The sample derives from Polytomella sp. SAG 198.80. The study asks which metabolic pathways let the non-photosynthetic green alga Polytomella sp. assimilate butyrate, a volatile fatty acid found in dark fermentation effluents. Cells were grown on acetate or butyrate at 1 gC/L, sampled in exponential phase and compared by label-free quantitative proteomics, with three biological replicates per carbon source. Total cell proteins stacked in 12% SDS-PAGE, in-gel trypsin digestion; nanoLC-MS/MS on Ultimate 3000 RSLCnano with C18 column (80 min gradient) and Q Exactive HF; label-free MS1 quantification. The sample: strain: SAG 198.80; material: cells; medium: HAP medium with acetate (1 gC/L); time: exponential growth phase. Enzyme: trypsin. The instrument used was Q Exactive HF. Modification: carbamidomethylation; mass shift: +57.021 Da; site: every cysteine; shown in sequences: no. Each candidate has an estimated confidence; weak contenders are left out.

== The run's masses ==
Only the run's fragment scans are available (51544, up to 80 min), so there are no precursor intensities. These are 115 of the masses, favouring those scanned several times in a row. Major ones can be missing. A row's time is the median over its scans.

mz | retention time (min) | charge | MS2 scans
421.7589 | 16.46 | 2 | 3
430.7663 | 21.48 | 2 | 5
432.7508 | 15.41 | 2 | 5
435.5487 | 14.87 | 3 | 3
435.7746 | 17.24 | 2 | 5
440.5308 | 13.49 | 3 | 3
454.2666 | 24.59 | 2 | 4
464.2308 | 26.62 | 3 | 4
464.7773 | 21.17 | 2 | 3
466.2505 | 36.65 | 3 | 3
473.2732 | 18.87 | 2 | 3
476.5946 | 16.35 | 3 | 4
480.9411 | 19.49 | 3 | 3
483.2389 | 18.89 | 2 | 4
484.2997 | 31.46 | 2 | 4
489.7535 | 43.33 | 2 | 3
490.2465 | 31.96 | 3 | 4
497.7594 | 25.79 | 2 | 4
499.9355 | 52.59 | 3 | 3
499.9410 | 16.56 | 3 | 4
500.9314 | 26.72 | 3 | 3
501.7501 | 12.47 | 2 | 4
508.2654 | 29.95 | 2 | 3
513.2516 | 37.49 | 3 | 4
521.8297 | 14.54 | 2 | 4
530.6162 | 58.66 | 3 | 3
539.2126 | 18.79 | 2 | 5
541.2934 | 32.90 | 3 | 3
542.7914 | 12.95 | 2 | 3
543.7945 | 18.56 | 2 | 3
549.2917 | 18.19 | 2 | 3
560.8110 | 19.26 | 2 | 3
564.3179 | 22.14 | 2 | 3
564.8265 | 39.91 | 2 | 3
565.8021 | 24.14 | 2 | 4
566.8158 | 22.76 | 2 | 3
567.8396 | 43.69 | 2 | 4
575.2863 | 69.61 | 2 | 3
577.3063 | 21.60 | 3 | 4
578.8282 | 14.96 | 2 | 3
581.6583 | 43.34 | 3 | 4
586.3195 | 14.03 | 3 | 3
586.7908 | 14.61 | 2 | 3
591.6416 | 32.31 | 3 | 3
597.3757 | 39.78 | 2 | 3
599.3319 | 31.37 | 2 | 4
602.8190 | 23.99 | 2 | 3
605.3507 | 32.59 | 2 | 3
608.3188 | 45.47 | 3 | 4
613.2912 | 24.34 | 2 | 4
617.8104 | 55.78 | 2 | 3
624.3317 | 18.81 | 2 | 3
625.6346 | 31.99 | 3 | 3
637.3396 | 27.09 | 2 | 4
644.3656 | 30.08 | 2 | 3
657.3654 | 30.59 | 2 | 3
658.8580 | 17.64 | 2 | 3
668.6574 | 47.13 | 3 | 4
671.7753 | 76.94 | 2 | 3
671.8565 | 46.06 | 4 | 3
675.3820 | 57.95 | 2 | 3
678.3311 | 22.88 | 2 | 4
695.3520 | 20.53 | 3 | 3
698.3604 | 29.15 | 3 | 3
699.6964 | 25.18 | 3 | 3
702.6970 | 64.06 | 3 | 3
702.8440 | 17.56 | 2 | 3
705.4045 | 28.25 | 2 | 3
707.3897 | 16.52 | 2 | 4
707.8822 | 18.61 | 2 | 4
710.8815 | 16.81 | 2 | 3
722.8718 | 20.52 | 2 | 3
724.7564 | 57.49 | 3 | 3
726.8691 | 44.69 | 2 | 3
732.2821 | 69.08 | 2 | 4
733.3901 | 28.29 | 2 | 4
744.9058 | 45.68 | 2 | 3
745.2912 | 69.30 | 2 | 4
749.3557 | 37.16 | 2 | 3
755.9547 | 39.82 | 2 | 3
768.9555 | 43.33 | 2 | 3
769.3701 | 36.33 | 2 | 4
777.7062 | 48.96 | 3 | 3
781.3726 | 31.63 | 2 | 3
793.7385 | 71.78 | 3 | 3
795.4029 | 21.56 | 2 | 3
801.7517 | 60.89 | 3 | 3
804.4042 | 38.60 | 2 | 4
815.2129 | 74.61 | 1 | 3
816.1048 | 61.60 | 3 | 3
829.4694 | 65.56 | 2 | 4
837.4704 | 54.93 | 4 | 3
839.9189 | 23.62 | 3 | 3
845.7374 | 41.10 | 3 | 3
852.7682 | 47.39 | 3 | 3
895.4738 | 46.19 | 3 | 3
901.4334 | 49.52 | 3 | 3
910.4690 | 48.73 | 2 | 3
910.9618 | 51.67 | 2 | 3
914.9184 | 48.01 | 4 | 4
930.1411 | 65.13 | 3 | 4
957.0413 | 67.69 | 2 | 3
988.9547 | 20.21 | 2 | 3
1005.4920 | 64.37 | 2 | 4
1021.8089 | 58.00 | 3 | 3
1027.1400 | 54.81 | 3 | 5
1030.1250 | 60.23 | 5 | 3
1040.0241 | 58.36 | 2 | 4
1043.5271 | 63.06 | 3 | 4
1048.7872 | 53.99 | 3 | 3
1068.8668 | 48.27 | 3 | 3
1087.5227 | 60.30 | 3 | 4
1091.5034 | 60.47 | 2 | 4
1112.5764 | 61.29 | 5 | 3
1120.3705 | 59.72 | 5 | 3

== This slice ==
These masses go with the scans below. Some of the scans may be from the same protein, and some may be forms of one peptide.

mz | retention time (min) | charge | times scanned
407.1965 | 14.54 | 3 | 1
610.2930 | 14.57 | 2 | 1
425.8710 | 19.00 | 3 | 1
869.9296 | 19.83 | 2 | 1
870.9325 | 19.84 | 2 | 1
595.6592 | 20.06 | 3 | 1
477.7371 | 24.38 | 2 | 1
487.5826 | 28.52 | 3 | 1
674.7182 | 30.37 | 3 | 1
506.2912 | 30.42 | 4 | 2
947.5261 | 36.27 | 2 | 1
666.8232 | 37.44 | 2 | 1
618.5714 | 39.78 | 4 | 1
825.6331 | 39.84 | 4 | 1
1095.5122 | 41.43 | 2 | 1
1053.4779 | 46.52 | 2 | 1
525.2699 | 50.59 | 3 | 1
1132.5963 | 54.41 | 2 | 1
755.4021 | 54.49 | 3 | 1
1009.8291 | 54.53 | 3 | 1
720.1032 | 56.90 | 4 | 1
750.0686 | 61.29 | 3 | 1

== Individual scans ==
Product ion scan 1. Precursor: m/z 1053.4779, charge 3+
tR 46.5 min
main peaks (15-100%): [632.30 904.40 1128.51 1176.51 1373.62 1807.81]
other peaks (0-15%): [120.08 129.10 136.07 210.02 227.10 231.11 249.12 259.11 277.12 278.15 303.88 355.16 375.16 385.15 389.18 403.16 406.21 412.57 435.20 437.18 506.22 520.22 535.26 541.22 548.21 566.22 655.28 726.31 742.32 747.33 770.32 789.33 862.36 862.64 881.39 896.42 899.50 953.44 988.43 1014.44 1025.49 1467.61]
Sequence: EFGSYFGIGVAGYPEAHPDSIVDDPEQMK selected as M+3, 0.90
Identified fragments: 120.08 F immonium | 129.10 y1-H2O | 136.07 Y immonium | 227.10 PE internal | 249.12 a2 | 259.11 b2-H2O | 277.12 b2 | 278.15 y2 | 355.16 PEQ internal | 389.18 y3-NH3 | 403.16 b4-H2O | 406.21 y3 | 435.20 PEAH internal | 437.18 HPDS internal | 535.26 y4 | 566.22 b5-H2O | 632.30 y5 | 747.33 y6 | 770.32 b7-H2O | 862.36 y7 | 904.40 y16^2 | 1014.44 y18^2 | 1128.51 b11 | 1373.62 y12 | 1807.81 y16

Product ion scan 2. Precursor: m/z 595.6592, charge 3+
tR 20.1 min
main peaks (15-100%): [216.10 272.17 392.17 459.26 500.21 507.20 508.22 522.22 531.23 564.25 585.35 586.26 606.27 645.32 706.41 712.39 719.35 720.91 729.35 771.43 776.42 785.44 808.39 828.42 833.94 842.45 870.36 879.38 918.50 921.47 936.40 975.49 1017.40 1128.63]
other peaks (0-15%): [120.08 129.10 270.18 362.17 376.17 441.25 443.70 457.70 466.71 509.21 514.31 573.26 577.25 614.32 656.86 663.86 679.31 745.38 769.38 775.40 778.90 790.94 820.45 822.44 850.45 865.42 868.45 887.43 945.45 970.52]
Sequence: TNEGVRPIFWANRPK, 0.99
Identified fragments: 120.08 F immonium | 129.10 y1-H2O | 216.10 b2 | 514.31 y4 | 585.35 y5 | 712.39 y12-NH3^2 | 720.91 y12^2 | 771.43 y6 | 776.42 y13-H2O^2 | 785.44 y13^2 | 833.94 y14-NH3^2 | 842.45 y14^2 | 850.45 b8-NH3 | 918.50 y7 | 1128.63 y9

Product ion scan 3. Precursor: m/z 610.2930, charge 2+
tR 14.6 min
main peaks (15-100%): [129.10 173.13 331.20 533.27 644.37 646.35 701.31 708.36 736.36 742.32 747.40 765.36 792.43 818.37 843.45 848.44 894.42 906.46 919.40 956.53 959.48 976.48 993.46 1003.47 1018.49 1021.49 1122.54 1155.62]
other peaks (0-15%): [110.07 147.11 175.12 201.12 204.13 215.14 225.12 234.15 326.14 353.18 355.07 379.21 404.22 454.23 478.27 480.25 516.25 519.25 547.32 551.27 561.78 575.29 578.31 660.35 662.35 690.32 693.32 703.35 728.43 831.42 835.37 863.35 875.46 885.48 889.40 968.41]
Sequence: TSHWTEFPSK, 0.90
Identified fragments: 110.07 H immonium | 129.10 y1-H2O | 147.11 y1 | 234.15 y2 | 326.14 b3 | 331.20 y3 | 478.27 y4 | 516.25 y8^2 | 708.36 y6 | 742.32 b6 | 889.40 b7 | 894.42 y7

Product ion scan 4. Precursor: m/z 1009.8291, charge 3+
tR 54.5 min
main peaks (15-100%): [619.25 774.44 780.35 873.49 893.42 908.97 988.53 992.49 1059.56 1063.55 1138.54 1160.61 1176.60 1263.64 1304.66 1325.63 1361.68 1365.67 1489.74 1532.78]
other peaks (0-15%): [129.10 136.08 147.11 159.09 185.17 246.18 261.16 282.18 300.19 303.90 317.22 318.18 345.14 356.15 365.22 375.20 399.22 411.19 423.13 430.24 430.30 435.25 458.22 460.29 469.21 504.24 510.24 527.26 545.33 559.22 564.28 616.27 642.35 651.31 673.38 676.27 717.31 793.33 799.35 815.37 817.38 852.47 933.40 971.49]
Sequence: LVSYGPVFCDITWGAGGSTADVTQDIAVK, 0.99
Identified fragments: 129.10 y1-H2O | 136.08 Y immonium | 147.11 y1 | 159.09 W immonium | 185.17 a2 | 246.18 y2 | 282.18 b3-H2O | 300.19 b3 | 317.22 y3 | 399.22 DIAV internal | 423.13 FCD internal | 430.30 y4 | 458.22 TQDI internal | 545.33 y5 | 619.25 PVFCD internal | 673.38 y6 | 774.44 y7 | 873.49 y8 | 971.49 y9-NH3 | 988.53 y9 | 1059.56 y10 | 1138.54 b10 | 1160.61 y11 | 1304.66 y13 | 1361.68 y14 | 1489.74 y16

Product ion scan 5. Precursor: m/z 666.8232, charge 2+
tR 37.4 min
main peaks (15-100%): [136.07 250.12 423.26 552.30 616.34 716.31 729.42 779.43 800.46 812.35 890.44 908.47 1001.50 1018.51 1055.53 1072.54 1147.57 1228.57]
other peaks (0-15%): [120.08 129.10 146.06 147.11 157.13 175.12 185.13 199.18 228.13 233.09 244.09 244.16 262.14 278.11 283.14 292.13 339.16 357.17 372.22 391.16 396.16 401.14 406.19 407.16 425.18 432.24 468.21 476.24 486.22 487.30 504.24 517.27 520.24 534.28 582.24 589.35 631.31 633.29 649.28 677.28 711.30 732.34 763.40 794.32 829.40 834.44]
Sequence: NYFENIEYLK, 0.99
Identified fragments: 120.08 F immonium | 129.10 y1-H2O | 136.07 Y immonium | 147.11 y1 | 250.12 a2 | 278.11 b2 | 339.16 ENI-H2O internal | 357.17 ENI internal | 391.16 FEN internal | 406.19 IEY internal | 423.26 y3 | 425.18 b3 | 504.24 FENI internal | 520.24 NIEY internal | 534.28 y4-H2O | 552.30 y4 | 779.43 y6 | 908.47 y7 | 1055.53 y8

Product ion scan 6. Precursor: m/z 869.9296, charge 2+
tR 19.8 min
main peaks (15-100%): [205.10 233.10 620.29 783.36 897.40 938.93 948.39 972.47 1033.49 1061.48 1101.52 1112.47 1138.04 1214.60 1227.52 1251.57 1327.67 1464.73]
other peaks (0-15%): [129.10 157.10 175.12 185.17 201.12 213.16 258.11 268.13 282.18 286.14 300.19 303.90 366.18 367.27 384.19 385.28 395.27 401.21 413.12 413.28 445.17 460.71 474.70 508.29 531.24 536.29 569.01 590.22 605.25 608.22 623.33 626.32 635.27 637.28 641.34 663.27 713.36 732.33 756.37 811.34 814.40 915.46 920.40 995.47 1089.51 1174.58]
Sequence: IVSLVDSQNYKSEEQ, 0.99
Identified fragments: 185.17 a2 | 213.16 b2 | 258.11 y2-H2O | 282.18 b3-H2O | 300.19 b3 | 395.27 b4-H2O | 413.28 b4 | 605.25 y10-H2O^2 | 620.29 y5 | 783.36 y6 | 897.40 y7 | 1227.52 y10

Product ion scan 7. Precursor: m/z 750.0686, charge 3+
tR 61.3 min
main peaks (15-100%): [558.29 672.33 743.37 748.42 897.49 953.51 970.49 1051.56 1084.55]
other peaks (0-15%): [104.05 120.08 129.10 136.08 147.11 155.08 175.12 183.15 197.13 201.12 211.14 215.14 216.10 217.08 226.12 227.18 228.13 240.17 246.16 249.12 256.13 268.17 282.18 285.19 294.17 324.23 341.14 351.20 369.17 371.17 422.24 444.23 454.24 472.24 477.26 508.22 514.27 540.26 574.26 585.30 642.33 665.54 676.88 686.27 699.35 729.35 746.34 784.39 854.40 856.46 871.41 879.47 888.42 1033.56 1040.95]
Sequence: AAGITCPILPGIMPIASYAGFK, 0.99
Identified fragments: 104.05 M immonium | 120.08 F immonium | 129.10 y1-H2O | 136.08 Y immonium | 147.11 y1 | 155.08 PG internal | 183.15 PI-CO internal | 197.13 IT-H2O internal | 211.14 PI internal | 215.14 IT internal | 227.18 IL internal | 268.17 LPG internal | 282.18 PIA internal | 324.23 PIL internal | 351.20 y3 | 371.17 CPI internal | 422.24 y4 | 477.26 y9^2 | 574.26 b6 | 585.30 y5 | 672.33 y6 | 743.37 y7 | 784.39 b8 | 856.46 y8 | 879.47 b9-H2O | 897.49 b9 | 953.51 y9 | 1033.56 b11-H2O | 1051.56 b11 | 1084.55 y10

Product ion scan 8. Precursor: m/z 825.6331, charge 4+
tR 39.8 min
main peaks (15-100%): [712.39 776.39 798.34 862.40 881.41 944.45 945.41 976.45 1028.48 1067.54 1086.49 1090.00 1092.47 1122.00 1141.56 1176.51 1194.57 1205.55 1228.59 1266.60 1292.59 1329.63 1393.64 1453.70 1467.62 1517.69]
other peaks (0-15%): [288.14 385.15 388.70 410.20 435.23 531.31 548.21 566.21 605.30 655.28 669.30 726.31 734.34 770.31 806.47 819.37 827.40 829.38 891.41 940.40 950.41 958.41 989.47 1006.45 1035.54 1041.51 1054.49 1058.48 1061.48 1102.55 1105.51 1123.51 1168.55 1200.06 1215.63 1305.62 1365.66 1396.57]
Sequence: EFGSYFGIGVAGYPEAHPDSIVDDPEQM[Oxidation]KK, 0.90
Identified fragments: 388.70 y6^2 | 566.21 b5-H2O | 712.39 y6-CH4SO | 770.31 b7-H2O | 776.39 y6 | 819.37 y14-NH3^2 | 891.41 y7 | 940.40 b9-H2O | 944.45 y17-CH4SO^2 | 958.41 b9 | 976.45 y17^2 | 989.47 y27^3 | 1006.45 y8 | 1041.51 y9-CH4SO | 1054.49 y19-CH4SO^2 | 1086.49 y19^2 | 1090.00 y20-CH4SO^2 | 1105.51 y9 | 1122.00 y20^2 | 1200.06 y22^2 | 1305.62 y11 | 1453.70 y13-CH4SO | 1517.69 y13

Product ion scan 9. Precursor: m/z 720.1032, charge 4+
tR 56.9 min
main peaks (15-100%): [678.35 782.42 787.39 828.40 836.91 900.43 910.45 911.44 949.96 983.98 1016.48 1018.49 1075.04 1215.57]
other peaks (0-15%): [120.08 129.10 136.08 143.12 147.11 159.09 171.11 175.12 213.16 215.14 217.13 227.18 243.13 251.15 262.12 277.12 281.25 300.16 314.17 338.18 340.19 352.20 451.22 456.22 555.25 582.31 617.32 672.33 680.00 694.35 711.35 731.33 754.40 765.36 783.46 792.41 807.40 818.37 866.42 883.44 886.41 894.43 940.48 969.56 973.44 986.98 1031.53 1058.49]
Sequence: RPFFSFEFFPPRTEEGVENLFER, 0.90
Identified fragments: 120.08 F immonium | 175.12 y1 | 277.12 FE internal | 451.22 y3 | 456.22 b7^2 | 617.32 b5-H2O | 678.35 y5 | 765.36 b6-NH3 | 807.40 y6 | 828.40 y14-NH3^2 | 836.91 y14^2 | 883.44 a7 | 910.45 y15^2 | 911.44 b7 | 983.98 y16^2 | 1058.49 b8

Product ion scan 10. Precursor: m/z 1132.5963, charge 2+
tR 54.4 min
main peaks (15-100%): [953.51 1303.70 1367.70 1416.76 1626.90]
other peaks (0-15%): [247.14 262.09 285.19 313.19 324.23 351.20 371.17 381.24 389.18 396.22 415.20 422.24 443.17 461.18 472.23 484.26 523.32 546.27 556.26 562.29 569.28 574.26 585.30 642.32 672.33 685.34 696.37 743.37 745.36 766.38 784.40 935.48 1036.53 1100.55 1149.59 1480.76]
Compared with scan 7, the neutral mass is about 15.99 Da heavier. The peaks in common include that scan's b6, b8, y3, y4, y5, y6, y7 and y9. Moved by the same mass: that scan's y10 to 1100.55.
Sequence: AAGITCPILPGIM[Oxidation]PIASYAGFK, 0.99
Identified fragments: 262.09 TC internal | 285.19 a4 | 313.19 b4 | 324.23 PIL internal | 351.20 y3 | 371.17 CPI internal | 396.22 b5-H2O | 415.20 PGIM[Oxidation] internal | 422.24 y4 | 484.26 CPIL internal | 546.27 a6 | 556.26 b6-H2O | 574.26 b6 | 585.30 y5 | 672.33 y6 | 743.37 y7 | 784.40 b8 | 953.51 y9 | 1100.55 y10 | 1303.70 y13-CH4SO | 1367.70 y13

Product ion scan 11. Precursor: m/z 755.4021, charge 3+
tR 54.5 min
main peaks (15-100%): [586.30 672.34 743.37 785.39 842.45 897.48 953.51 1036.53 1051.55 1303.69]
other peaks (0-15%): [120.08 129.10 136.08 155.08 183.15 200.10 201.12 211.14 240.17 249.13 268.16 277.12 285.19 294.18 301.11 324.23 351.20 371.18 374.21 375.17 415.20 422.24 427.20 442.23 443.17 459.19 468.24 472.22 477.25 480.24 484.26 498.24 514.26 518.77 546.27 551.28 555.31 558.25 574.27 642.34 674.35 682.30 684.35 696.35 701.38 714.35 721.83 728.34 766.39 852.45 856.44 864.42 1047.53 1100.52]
Same neutral mass as scan 10, in a different charge state and at about the same time. Recurring here: scan 10's b6, y3, y4, y6, y7 and y9.
Sequence: AAGITCPILPGIM[Oxidation]PIASYAGFK, 0.99
Identified fragments: 120.08 F immonium | 129.10 y1-H2O | 136.08 Y immonium | 155.08 PG internal | 183.15 PI-CO internal | 200.10 b3 | 211.14 PI internal | 268.16 LPG internal | 294.18 y2 | 324.23 PIL internal | 351.20 y3 | 375.17 ITC internal | 415.20 PGIM[Oxidation] internal | 422.24 y4 | 472.22 ITCP internal | 477.25 y9^2 | 484.26 CPIL internal | 546.27 a6 | 574.27 b6 | 672.34 y6 | 684.35 y13^2 | 743.37 y7 | 766.39 b8-H2O | 856.44 y8 | 897.48 b9 | 953.51 y9 | 1051.55 b11 | 1100.52 y10 | 1303.69 y13-CH4SO

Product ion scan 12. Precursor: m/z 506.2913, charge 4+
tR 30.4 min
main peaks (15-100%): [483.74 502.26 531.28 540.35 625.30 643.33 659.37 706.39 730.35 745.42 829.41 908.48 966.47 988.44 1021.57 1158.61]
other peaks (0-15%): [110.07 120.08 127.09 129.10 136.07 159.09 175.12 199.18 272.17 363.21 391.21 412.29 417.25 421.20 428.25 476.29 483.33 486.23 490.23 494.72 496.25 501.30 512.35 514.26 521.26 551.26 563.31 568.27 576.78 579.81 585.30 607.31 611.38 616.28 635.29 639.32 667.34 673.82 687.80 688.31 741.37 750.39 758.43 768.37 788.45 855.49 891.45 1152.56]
Sequence: KVLAAGAPGVHLYTLNLER, 0.99
Identified fragments: 110.07 H immonium | 136.07 Y immonium | 175.12 y1 | 391.21 PGVH internal | 412.29 b4 | 417.25 y3 | 483.33 b5 | 501.30 b11^2 | 512.35 a6 | 514.26 y4-NH3 | 531.28 y4 | 540.35 b6 | 579.81 y9^2 | 611.38 b7 | 706.39 y12^2 | 745.42 y6 | 891.45 y7-NH3 | 908.48 y7 | 1021.57 y8 | 1158.61 y9

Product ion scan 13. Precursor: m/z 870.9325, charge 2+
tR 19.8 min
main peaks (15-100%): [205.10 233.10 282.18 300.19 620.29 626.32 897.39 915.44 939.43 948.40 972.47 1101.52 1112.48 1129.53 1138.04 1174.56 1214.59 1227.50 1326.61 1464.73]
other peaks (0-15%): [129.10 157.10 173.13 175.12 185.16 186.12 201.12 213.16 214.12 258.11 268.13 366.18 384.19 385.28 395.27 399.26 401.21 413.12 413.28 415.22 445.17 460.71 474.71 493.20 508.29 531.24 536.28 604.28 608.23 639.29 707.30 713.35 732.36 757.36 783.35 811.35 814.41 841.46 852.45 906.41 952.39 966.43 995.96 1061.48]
Sequence: IVSLVDSQNYKSEEQ selected as M+2, 0.99
Identified fragments: 185.16 a2 | 213.16 b2 | 258.11 y2-H2O | 282.18 b3-H2O | 300.19 b3 | 395.27 b4-H2O | 413.28 b4 | 415.22 SLVD internal | 445.17 DSQN internal | 493.20 SQNY internal | 620.29 y5 | 732.36 b13^2 | 783.35 y6 | 897.39 y7 | 1112.48 y9 | 1227.50 y10

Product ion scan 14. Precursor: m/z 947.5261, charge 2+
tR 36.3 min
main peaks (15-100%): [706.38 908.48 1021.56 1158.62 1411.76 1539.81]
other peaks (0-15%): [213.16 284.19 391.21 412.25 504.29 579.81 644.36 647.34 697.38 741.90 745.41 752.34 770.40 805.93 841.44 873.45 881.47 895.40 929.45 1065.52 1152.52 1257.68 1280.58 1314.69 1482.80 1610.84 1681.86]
Against scan 12, this peptide measures about 128.10 Da lighter. The peaks in common include that scan's y6, y7, y8, y9, y9^2 and y12^2. Moved by the same mass: scan 12's b4 to 284.19 (b3 here), b6 to 412.25 (b5 here).
Sequence: VLAAGAPGVHLYTLNLER, 0.99
Identified fragments: 213.16 b2 | 284.19 b3 | 391.21 PGVH internal | 412.25 b5 | 504.29 PGVHL internal | 579.81 y9^2 | 644.36 y5 | 697.38 y12-H2O^2 | 706.38 y12^2 | 741.90 y13^2 | 745.41 y6 | 770.40 y14^2 | 805.93 y15^2 | 841.44 y16^2 | 908.48 y7 | 1021.56 y8 | 1158.62 y9 | 1257.68 y10 | 1314.69 y11 | 1411.76 y12 | 1482.80 y13 | 1539.81 y14 | 1610.84 y15

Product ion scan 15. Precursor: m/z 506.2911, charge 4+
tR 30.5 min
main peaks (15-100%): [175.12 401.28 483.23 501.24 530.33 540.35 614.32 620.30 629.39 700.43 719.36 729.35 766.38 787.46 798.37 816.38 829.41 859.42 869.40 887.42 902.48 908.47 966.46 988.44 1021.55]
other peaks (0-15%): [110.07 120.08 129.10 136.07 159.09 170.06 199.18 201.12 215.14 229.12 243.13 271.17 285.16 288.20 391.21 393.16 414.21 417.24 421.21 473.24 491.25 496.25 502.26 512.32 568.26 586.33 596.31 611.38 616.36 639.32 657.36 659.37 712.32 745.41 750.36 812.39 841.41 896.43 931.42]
Same precursor as scan 12 and at about the same time. Shared peaks include that scan's b6, b7, y1, y3, y6, y7 and y8.
Sequence: KVLAAGAPGVHLYTLNLER, 0.90
Identified fragments: 110.07 H immonium | 136.07 Y immonium | 175.12 y1 | 417.24 y3 | 540.35 b6 | 611.38 b7 | 745.41 y6 | 908.47 y7 | 1021.55 y8

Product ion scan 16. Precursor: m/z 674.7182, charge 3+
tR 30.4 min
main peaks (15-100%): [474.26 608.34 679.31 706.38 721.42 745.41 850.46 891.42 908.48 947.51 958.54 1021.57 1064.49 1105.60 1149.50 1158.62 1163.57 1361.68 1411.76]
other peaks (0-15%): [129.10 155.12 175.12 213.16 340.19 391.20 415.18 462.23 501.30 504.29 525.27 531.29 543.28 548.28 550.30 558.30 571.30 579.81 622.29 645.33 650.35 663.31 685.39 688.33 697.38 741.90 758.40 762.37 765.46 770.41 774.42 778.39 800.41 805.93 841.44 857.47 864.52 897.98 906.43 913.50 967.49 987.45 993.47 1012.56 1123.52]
Same neutral mass as scan 15, in a different charge state and at about the same time. Recurring here: that scan's y1, y6, y7 and y8.
Sequence: KVLAAGAPGVHLYTLNLER, 0.99
Identified fragments: 175.12 y1 | 213.16 VL internal | 501.30 b11^2 | 504.29 PGVHL internal | 531.29 y4 | 571.30 y9-NH3^2 | 579.81 y9^2 | 697.38 y12-H2O^2 | 706.38 y12^2 | 741.90 y13^2 | 745.41 y6 | 765.46 b9 | 770.41 y14^2 | 805.93 y15^2 | 841.44 y16^2 | 864.52 b10 | 897.98 y17^2 | 908.48 y7 | 947.51 y18^2 | 1021.57 y8 | 1158.62 y9 | 1411.76 y12

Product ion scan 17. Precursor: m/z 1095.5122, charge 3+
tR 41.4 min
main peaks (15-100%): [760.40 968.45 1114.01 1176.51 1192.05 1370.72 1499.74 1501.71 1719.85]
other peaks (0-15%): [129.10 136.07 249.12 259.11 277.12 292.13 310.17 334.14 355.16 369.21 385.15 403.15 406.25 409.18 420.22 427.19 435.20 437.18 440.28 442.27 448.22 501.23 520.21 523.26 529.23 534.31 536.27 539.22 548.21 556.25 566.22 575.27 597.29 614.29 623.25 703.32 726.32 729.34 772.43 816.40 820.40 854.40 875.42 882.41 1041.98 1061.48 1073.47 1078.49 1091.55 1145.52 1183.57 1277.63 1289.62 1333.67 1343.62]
Sequence: EFGSYFGIGVAGYPEAHPDSIVDDPEQMKK selected as M+1, 0.90
Identified fragments: 129.10 y1-H2O | 136.07 Y immonium | 249.12 a2 | 259.11 b2-H2O | 277.12 b2 | 292.13 FGS internal | 334.14 b3 | 355.16 PEQ internal | 403.15 b4-H2O | 406.25 y3 | 435.20 PEAH internal | 534.31 y4 | 536.27 y9-H2O^2 | 566.22 b5-H2O | 614.29 PEQMK internal | 760.40 y6 | 875.42 y7 | 968.45 y17^2 | 1078.49 y19^2 | 1114.01 y20^2 | 1192.05 y22^2 | 1289.62 y11 | 1501.71 y13

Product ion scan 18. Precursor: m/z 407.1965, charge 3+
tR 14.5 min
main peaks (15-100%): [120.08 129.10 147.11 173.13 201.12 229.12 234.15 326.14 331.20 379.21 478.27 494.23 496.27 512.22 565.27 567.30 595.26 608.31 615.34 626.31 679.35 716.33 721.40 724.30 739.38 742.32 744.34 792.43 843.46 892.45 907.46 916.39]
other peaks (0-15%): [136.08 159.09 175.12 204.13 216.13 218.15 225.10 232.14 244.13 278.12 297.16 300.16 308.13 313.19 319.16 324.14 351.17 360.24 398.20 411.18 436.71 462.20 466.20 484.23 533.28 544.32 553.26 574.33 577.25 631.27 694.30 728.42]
The same neutral mass as scan 3, in a different charge state and at about the same time. Recurring here: that scan's b3, b6, y1, y2, y3 and y4.
Sequence: TSHWTEFPSK, 0.99
Identified fragments: 120.08 F immonium | 129.10 y1-H2O | 147.11 y1 | 159.09 W immonium | 216.13 y2-H2O | 234.15 y2 | 308.13 b3-H2O | 313.19 y3-H2O | 326.14 b3 | 331.20 y3 | 411.18 SHW internal | 478.27 y4 | 512.22 b4 | 595.26 b5-H2O | 724.30 b6-H2O | 742.32 b6

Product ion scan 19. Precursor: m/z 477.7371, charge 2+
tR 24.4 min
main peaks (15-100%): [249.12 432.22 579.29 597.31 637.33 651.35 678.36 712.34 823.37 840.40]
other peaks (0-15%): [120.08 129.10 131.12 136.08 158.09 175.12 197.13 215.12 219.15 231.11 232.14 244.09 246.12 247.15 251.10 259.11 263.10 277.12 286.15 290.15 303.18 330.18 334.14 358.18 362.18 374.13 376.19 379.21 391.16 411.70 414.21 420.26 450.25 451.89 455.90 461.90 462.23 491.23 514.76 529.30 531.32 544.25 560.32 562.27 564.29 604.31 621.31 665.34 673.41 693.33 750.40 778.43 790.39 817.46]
Sequence: EFVFEAGR, 0.99
Identified fragments: 120.08 F immonium | 158.09 y1-NH3 | 175.12 y1 | 219.15 FV-CO internal | 232.14 y2 | 247.15 FV internal | 249.12 a2 | 259.11 b2-H2O | 277.12 b2 | 286.15 y3-NH3 | 290.15 y5^2 | 303.18 y3 | 358.18 b3-H2O | 376.19 b3 | 414.21 y4-H2O | 432.22 y4 | 579.29 y5 | 678.36 y6

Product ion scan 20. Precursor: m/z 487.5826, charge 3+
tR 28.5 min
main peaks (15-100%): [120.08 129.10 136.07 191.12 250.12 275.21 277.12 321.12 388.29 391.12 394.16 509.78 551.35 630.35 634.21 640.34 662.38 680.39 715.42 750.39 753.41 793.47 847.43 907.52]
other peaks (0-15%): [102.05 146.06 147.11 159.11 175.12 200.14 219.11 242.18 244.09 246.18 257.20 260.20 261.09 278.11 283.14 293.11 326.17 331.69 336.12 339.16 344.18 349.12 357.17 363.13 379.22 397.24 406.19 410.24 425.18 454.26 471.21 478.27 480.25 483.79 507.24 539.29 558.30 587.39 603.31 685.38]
Against scan 5, this peptide measures about 128.09 Da heavier. The peaks in common include scan 5's b2, b3 and y1. Moved by the same mass: that scan's y3 to 551.35 (y4 here), y4 to 680.39 (y5 here), y6 to 907.52 (y7 here).
Sequence: NYFENIEYLKK, 0.99
Identified fragments: 102.05 E immonium | 120.08 F immonium | 129.10 y1-H2O | 136.07 Y immonium | 147.11 y1 | 242.18 LK internal | 244.09 EN internal | 250.12 a2 | 257.20 y2-H2O | 261.09 b2-NH3 | 275.21 y2 | 277.12 FE internal | 278.11 b2 | 293.11 EY internal | 331.69 y5-H2O^2 | 339.16 ENI-H2O internal | 357.17 ENI internal | 388.29 y3 | 397.24 y6^2 | 406.19 IEY internal | 425.18 b3 | 454.26 y7^2 | 509.78 y8-H2O^2 | 551.35 y4 | 662.38 y5-H2O | 680.39 y5 | 793.47 y6 | 907.52 y7

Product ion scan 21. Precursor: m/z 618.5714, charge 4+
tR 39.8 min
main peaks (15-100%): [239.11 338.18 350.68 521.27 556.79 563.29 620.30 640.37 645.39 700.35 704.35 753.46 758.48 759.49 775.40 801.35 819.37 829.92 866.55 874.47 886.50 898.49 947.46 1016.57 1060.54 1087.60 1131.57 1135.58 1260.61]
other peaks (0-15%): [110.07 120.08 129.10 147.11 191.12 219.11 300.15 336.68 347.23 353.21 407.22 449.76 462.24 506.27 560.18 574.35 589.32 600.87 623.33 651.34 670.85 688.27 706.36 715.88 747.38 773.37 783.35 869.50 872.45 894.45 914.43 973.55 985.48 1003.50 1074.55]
Sequence: THVPQHILDAVEAIKDDEEAIK, 0.99
Identified fragments: 110.07 H immonium | 129.10 y1-H2O | 147.11 y1 | 239.11 b2 | 300.15 LDA internal | 338.18 b3 | 350.68 b6^2 | 407.22 b7^2 | 462.24 HVPQ internal | 521.27 b9^2 | 556.79 b10^2 | 563.29 b5 | 589.32 y5 | 670.85 b12^2 | 700.35 b6 | 706.36 b13^2 | 715.88 y13^2 | 773.37 y14^2 | 801.35 y7-H2O | 819.37 y7 | 829.92 y15^2 | 947.46 y8 | 1060.54 y9 | 1131.57 y10 | 1260.61 y11

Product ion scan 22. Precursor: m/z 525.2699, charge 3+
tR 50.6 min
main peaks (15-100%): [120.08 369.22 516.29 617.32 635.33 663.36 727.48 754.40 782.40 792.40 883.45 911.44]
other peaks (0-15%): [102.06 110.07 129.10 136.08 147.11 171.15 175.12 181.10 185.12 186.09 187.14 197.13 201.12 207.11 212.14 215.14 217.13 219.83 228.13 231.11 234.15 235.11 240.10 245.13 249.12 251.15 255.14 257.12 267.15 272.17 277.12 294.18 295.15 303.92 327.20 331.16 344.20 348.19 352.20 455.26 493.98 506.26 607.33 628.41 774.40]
Relative to scan 9, the neutral mass is about 1303.60 Da lighter. Shared peaks include scan 9's b7 and y1. Moved by the same mass, divided by the ion's charge: that scan's y14^2 to 185.12 (y3^2 here).
Sequence: RPFFSFEFFPPR, 0.99
Identified fragments: 102.06 E immonium | 120.08 F immonium | 175.12 y1 | 185.12 y3^2 | 217.13 PF-CO internal | 235.11 FS internal | 245.13 PF internal | 249.12 FE-CO internal | 255.14 y2-NH3 | 272.17 y2 | 277.12 FE internal | 352.20 y3-NH3 | 369.22 y3 | 516.29 y4 | 607.33 a5 | 617.32 b5-H2O | 635.33 b5 | 663.36 y5 | 754.40 a6 | 782.40 b6 | 792.40 y6 | 883.45 a7 | 911.44 b7

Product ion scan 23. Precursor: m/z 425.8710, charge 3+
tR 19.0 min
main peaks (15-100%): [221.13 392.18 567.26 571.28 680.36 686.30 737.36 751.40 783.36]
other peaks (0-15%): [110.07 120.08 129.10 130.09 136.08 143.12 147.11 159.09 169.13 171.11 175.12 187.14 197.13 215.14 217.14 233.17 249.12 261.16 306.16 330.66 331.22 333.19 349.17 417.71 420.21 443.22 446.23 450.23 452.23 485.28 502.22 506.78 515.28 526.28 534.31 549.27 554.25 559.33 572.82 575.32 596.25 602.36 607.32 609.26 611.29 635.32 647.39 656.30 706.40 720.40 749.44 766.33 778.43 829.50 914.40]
Sequence: TFIMPDQHMR, 0.99
Identified fragments: 110.07 H immonium | 120.08 F immonium | 175.12 y1 | 221.13 a2 | 233.17 FI-CO internal | 249.12 b2 | 261.16 FI internal | 306.16 y2 | 392.18 y6^2 | 443.22 y3 | 554.25 y4-NH3 | 571.28 y4 | 686.30 y5 | 766.33 y6-NH3 | 783.36 y6 | 914.40 y7

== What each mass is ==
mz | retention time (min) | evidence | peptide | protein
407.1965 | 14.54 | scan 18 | TSHWTEFPSK | MTHFR SAM-binding regulatory domain-containing protein (A0A7S0YJX9)
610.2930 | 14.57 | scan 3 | TSHWTEFPSK | MTHFR SAM-binding regulatory domain-containing protein (A0A7S0YJX9)
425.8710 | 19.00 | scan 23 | TFIMPDQHMR | amidophosphoribosyltransferase (A0A7S0UV96)
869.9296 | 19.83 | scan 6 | IVSLVDSQNYKSEEQ | amidophosphoribosyltransferase (A0A7S0UV96)
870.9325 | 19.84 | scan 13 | IVSLVDSQNYKSEEQ selected as M+2 | amidophosphoribosyltransferase (A0A7S0UV96)
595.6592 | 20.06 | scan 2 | TNEGVRPIFWANRPK | MTHFR SAM-binding regulatory domain-containing protein (A0A7S0YJX9)
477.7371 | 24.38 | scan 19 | EFVFEAGR | amidophosphoribosyltransferase (A0A7S0UV96)
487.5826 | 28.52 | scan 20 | NYFENIEYLKK | MTHFR SAM-binding regulatory domain-containing protein (A0A7S0YJX9)
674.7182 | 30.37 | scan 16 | KVLAAGAPGVHLYTLNLER | MTHFR SAM-binding regulatory domain-containing protein (A0A7S0YJX9)
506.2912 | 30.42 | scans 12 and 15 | KVLAAGAPGVHLYTLNLER | MTHFR SAM-binding regulatory domain-containing protein (A0A7S0YJX9)
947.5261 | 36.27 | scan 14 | VLAAGAPGVHLYTLNLER | MTHFR SAM-binding regulatory domain-containing protein (A0A7S0YJX9)
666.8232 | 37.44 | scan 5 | NYFENIEYLK | MTHFR SAM-binding regulatory domain-containing protein (A0A7S0YJX9)
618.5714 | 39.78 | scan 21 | THVPQHILDAVEAIKDDEEAIK | MTHFR SAM-binding regulatory domain-containing protein (A0A7S0YJX9)
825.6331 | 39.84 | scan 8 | EFGSYFGIGVAGYPEAHPDSIVDDPEQM[Oxidation]KK | MTHFR SAM-binding regulatory domain-containing protein (A0A7S0YJX9)
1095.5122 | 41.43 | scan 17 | EFGSYFGIGVAGYPEAHPDSIVDDPEQMKK selected as M+1 | MTHFR SAM-binding regulatory domain-containing protein (A0A7S0YJX9)
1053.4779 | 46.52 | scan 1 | EFGSYFGIGVAGYPEAHPDSIVDDPEQMK selected as M+3 | MTHFR SAM-binding regulatory domain-containing protein (A0A7S0YJX9)
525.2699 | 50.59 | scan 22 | RPFFSFEFFPPR | MTHFR SAM-binding regulatory domain-containing protein (A0A7S0YJX9)
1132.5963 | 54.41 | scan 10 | AAGITCPILPGIM[Oxidation]PIASYAGFK | MTHFR SAM-binding regulatory domain-containing protein (A0A7S0YJX9)
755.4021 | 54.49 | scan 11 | AAGITCPILPGIM[Oxidation]PIASYAGFK | MTHFR SAM-binding regulatory domain-containing protein (A0A7S0YJX9)
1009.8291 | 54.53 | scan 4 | LVSYGPVFCDITWGAGGSTADVTQDIAVK | MTHFR SAM-binding regulatory domain-containing protein (A0A7S0YJX9)
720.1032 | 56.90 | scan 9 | RPFFSFEFFPPRTEEGVENLFER | MTHFR SAM-binding regulatory domain-containing protein (A0A7S0YJX9)
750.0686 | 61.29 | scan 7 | AAGITCPILPGIMPIASYAGFK | MTHFR SAM-binding regulatory domain-containing protein (A0A7S0YJX9)

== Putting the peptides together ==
- Scans 1, 2, 3, 4, 5, 7, 8, 9, 10, 11, 12, 14, 15, 16, 17, 18, 20, 21 and 22: 13 peptides of MTHFR SAM-binding regulatory domain-containing protein (PPAR00522_LOCUS14581, A0A7S0YJX9, Polytomella parva). These scans cover residues 15-37, 41-69, 141-181, 210-231, 239-260, 273-291, 325-339 and 345-354 of its 629 residues.
- Scans 6, 13, 19 and 23: 3 peptides of amidophosphoribosyltransferase (PPAR00522_LOCUS5685, A0A7S0UV96, Polytomella parva). These scans cover residues 248-255, 427-436 and 587-601 of its 601 residues.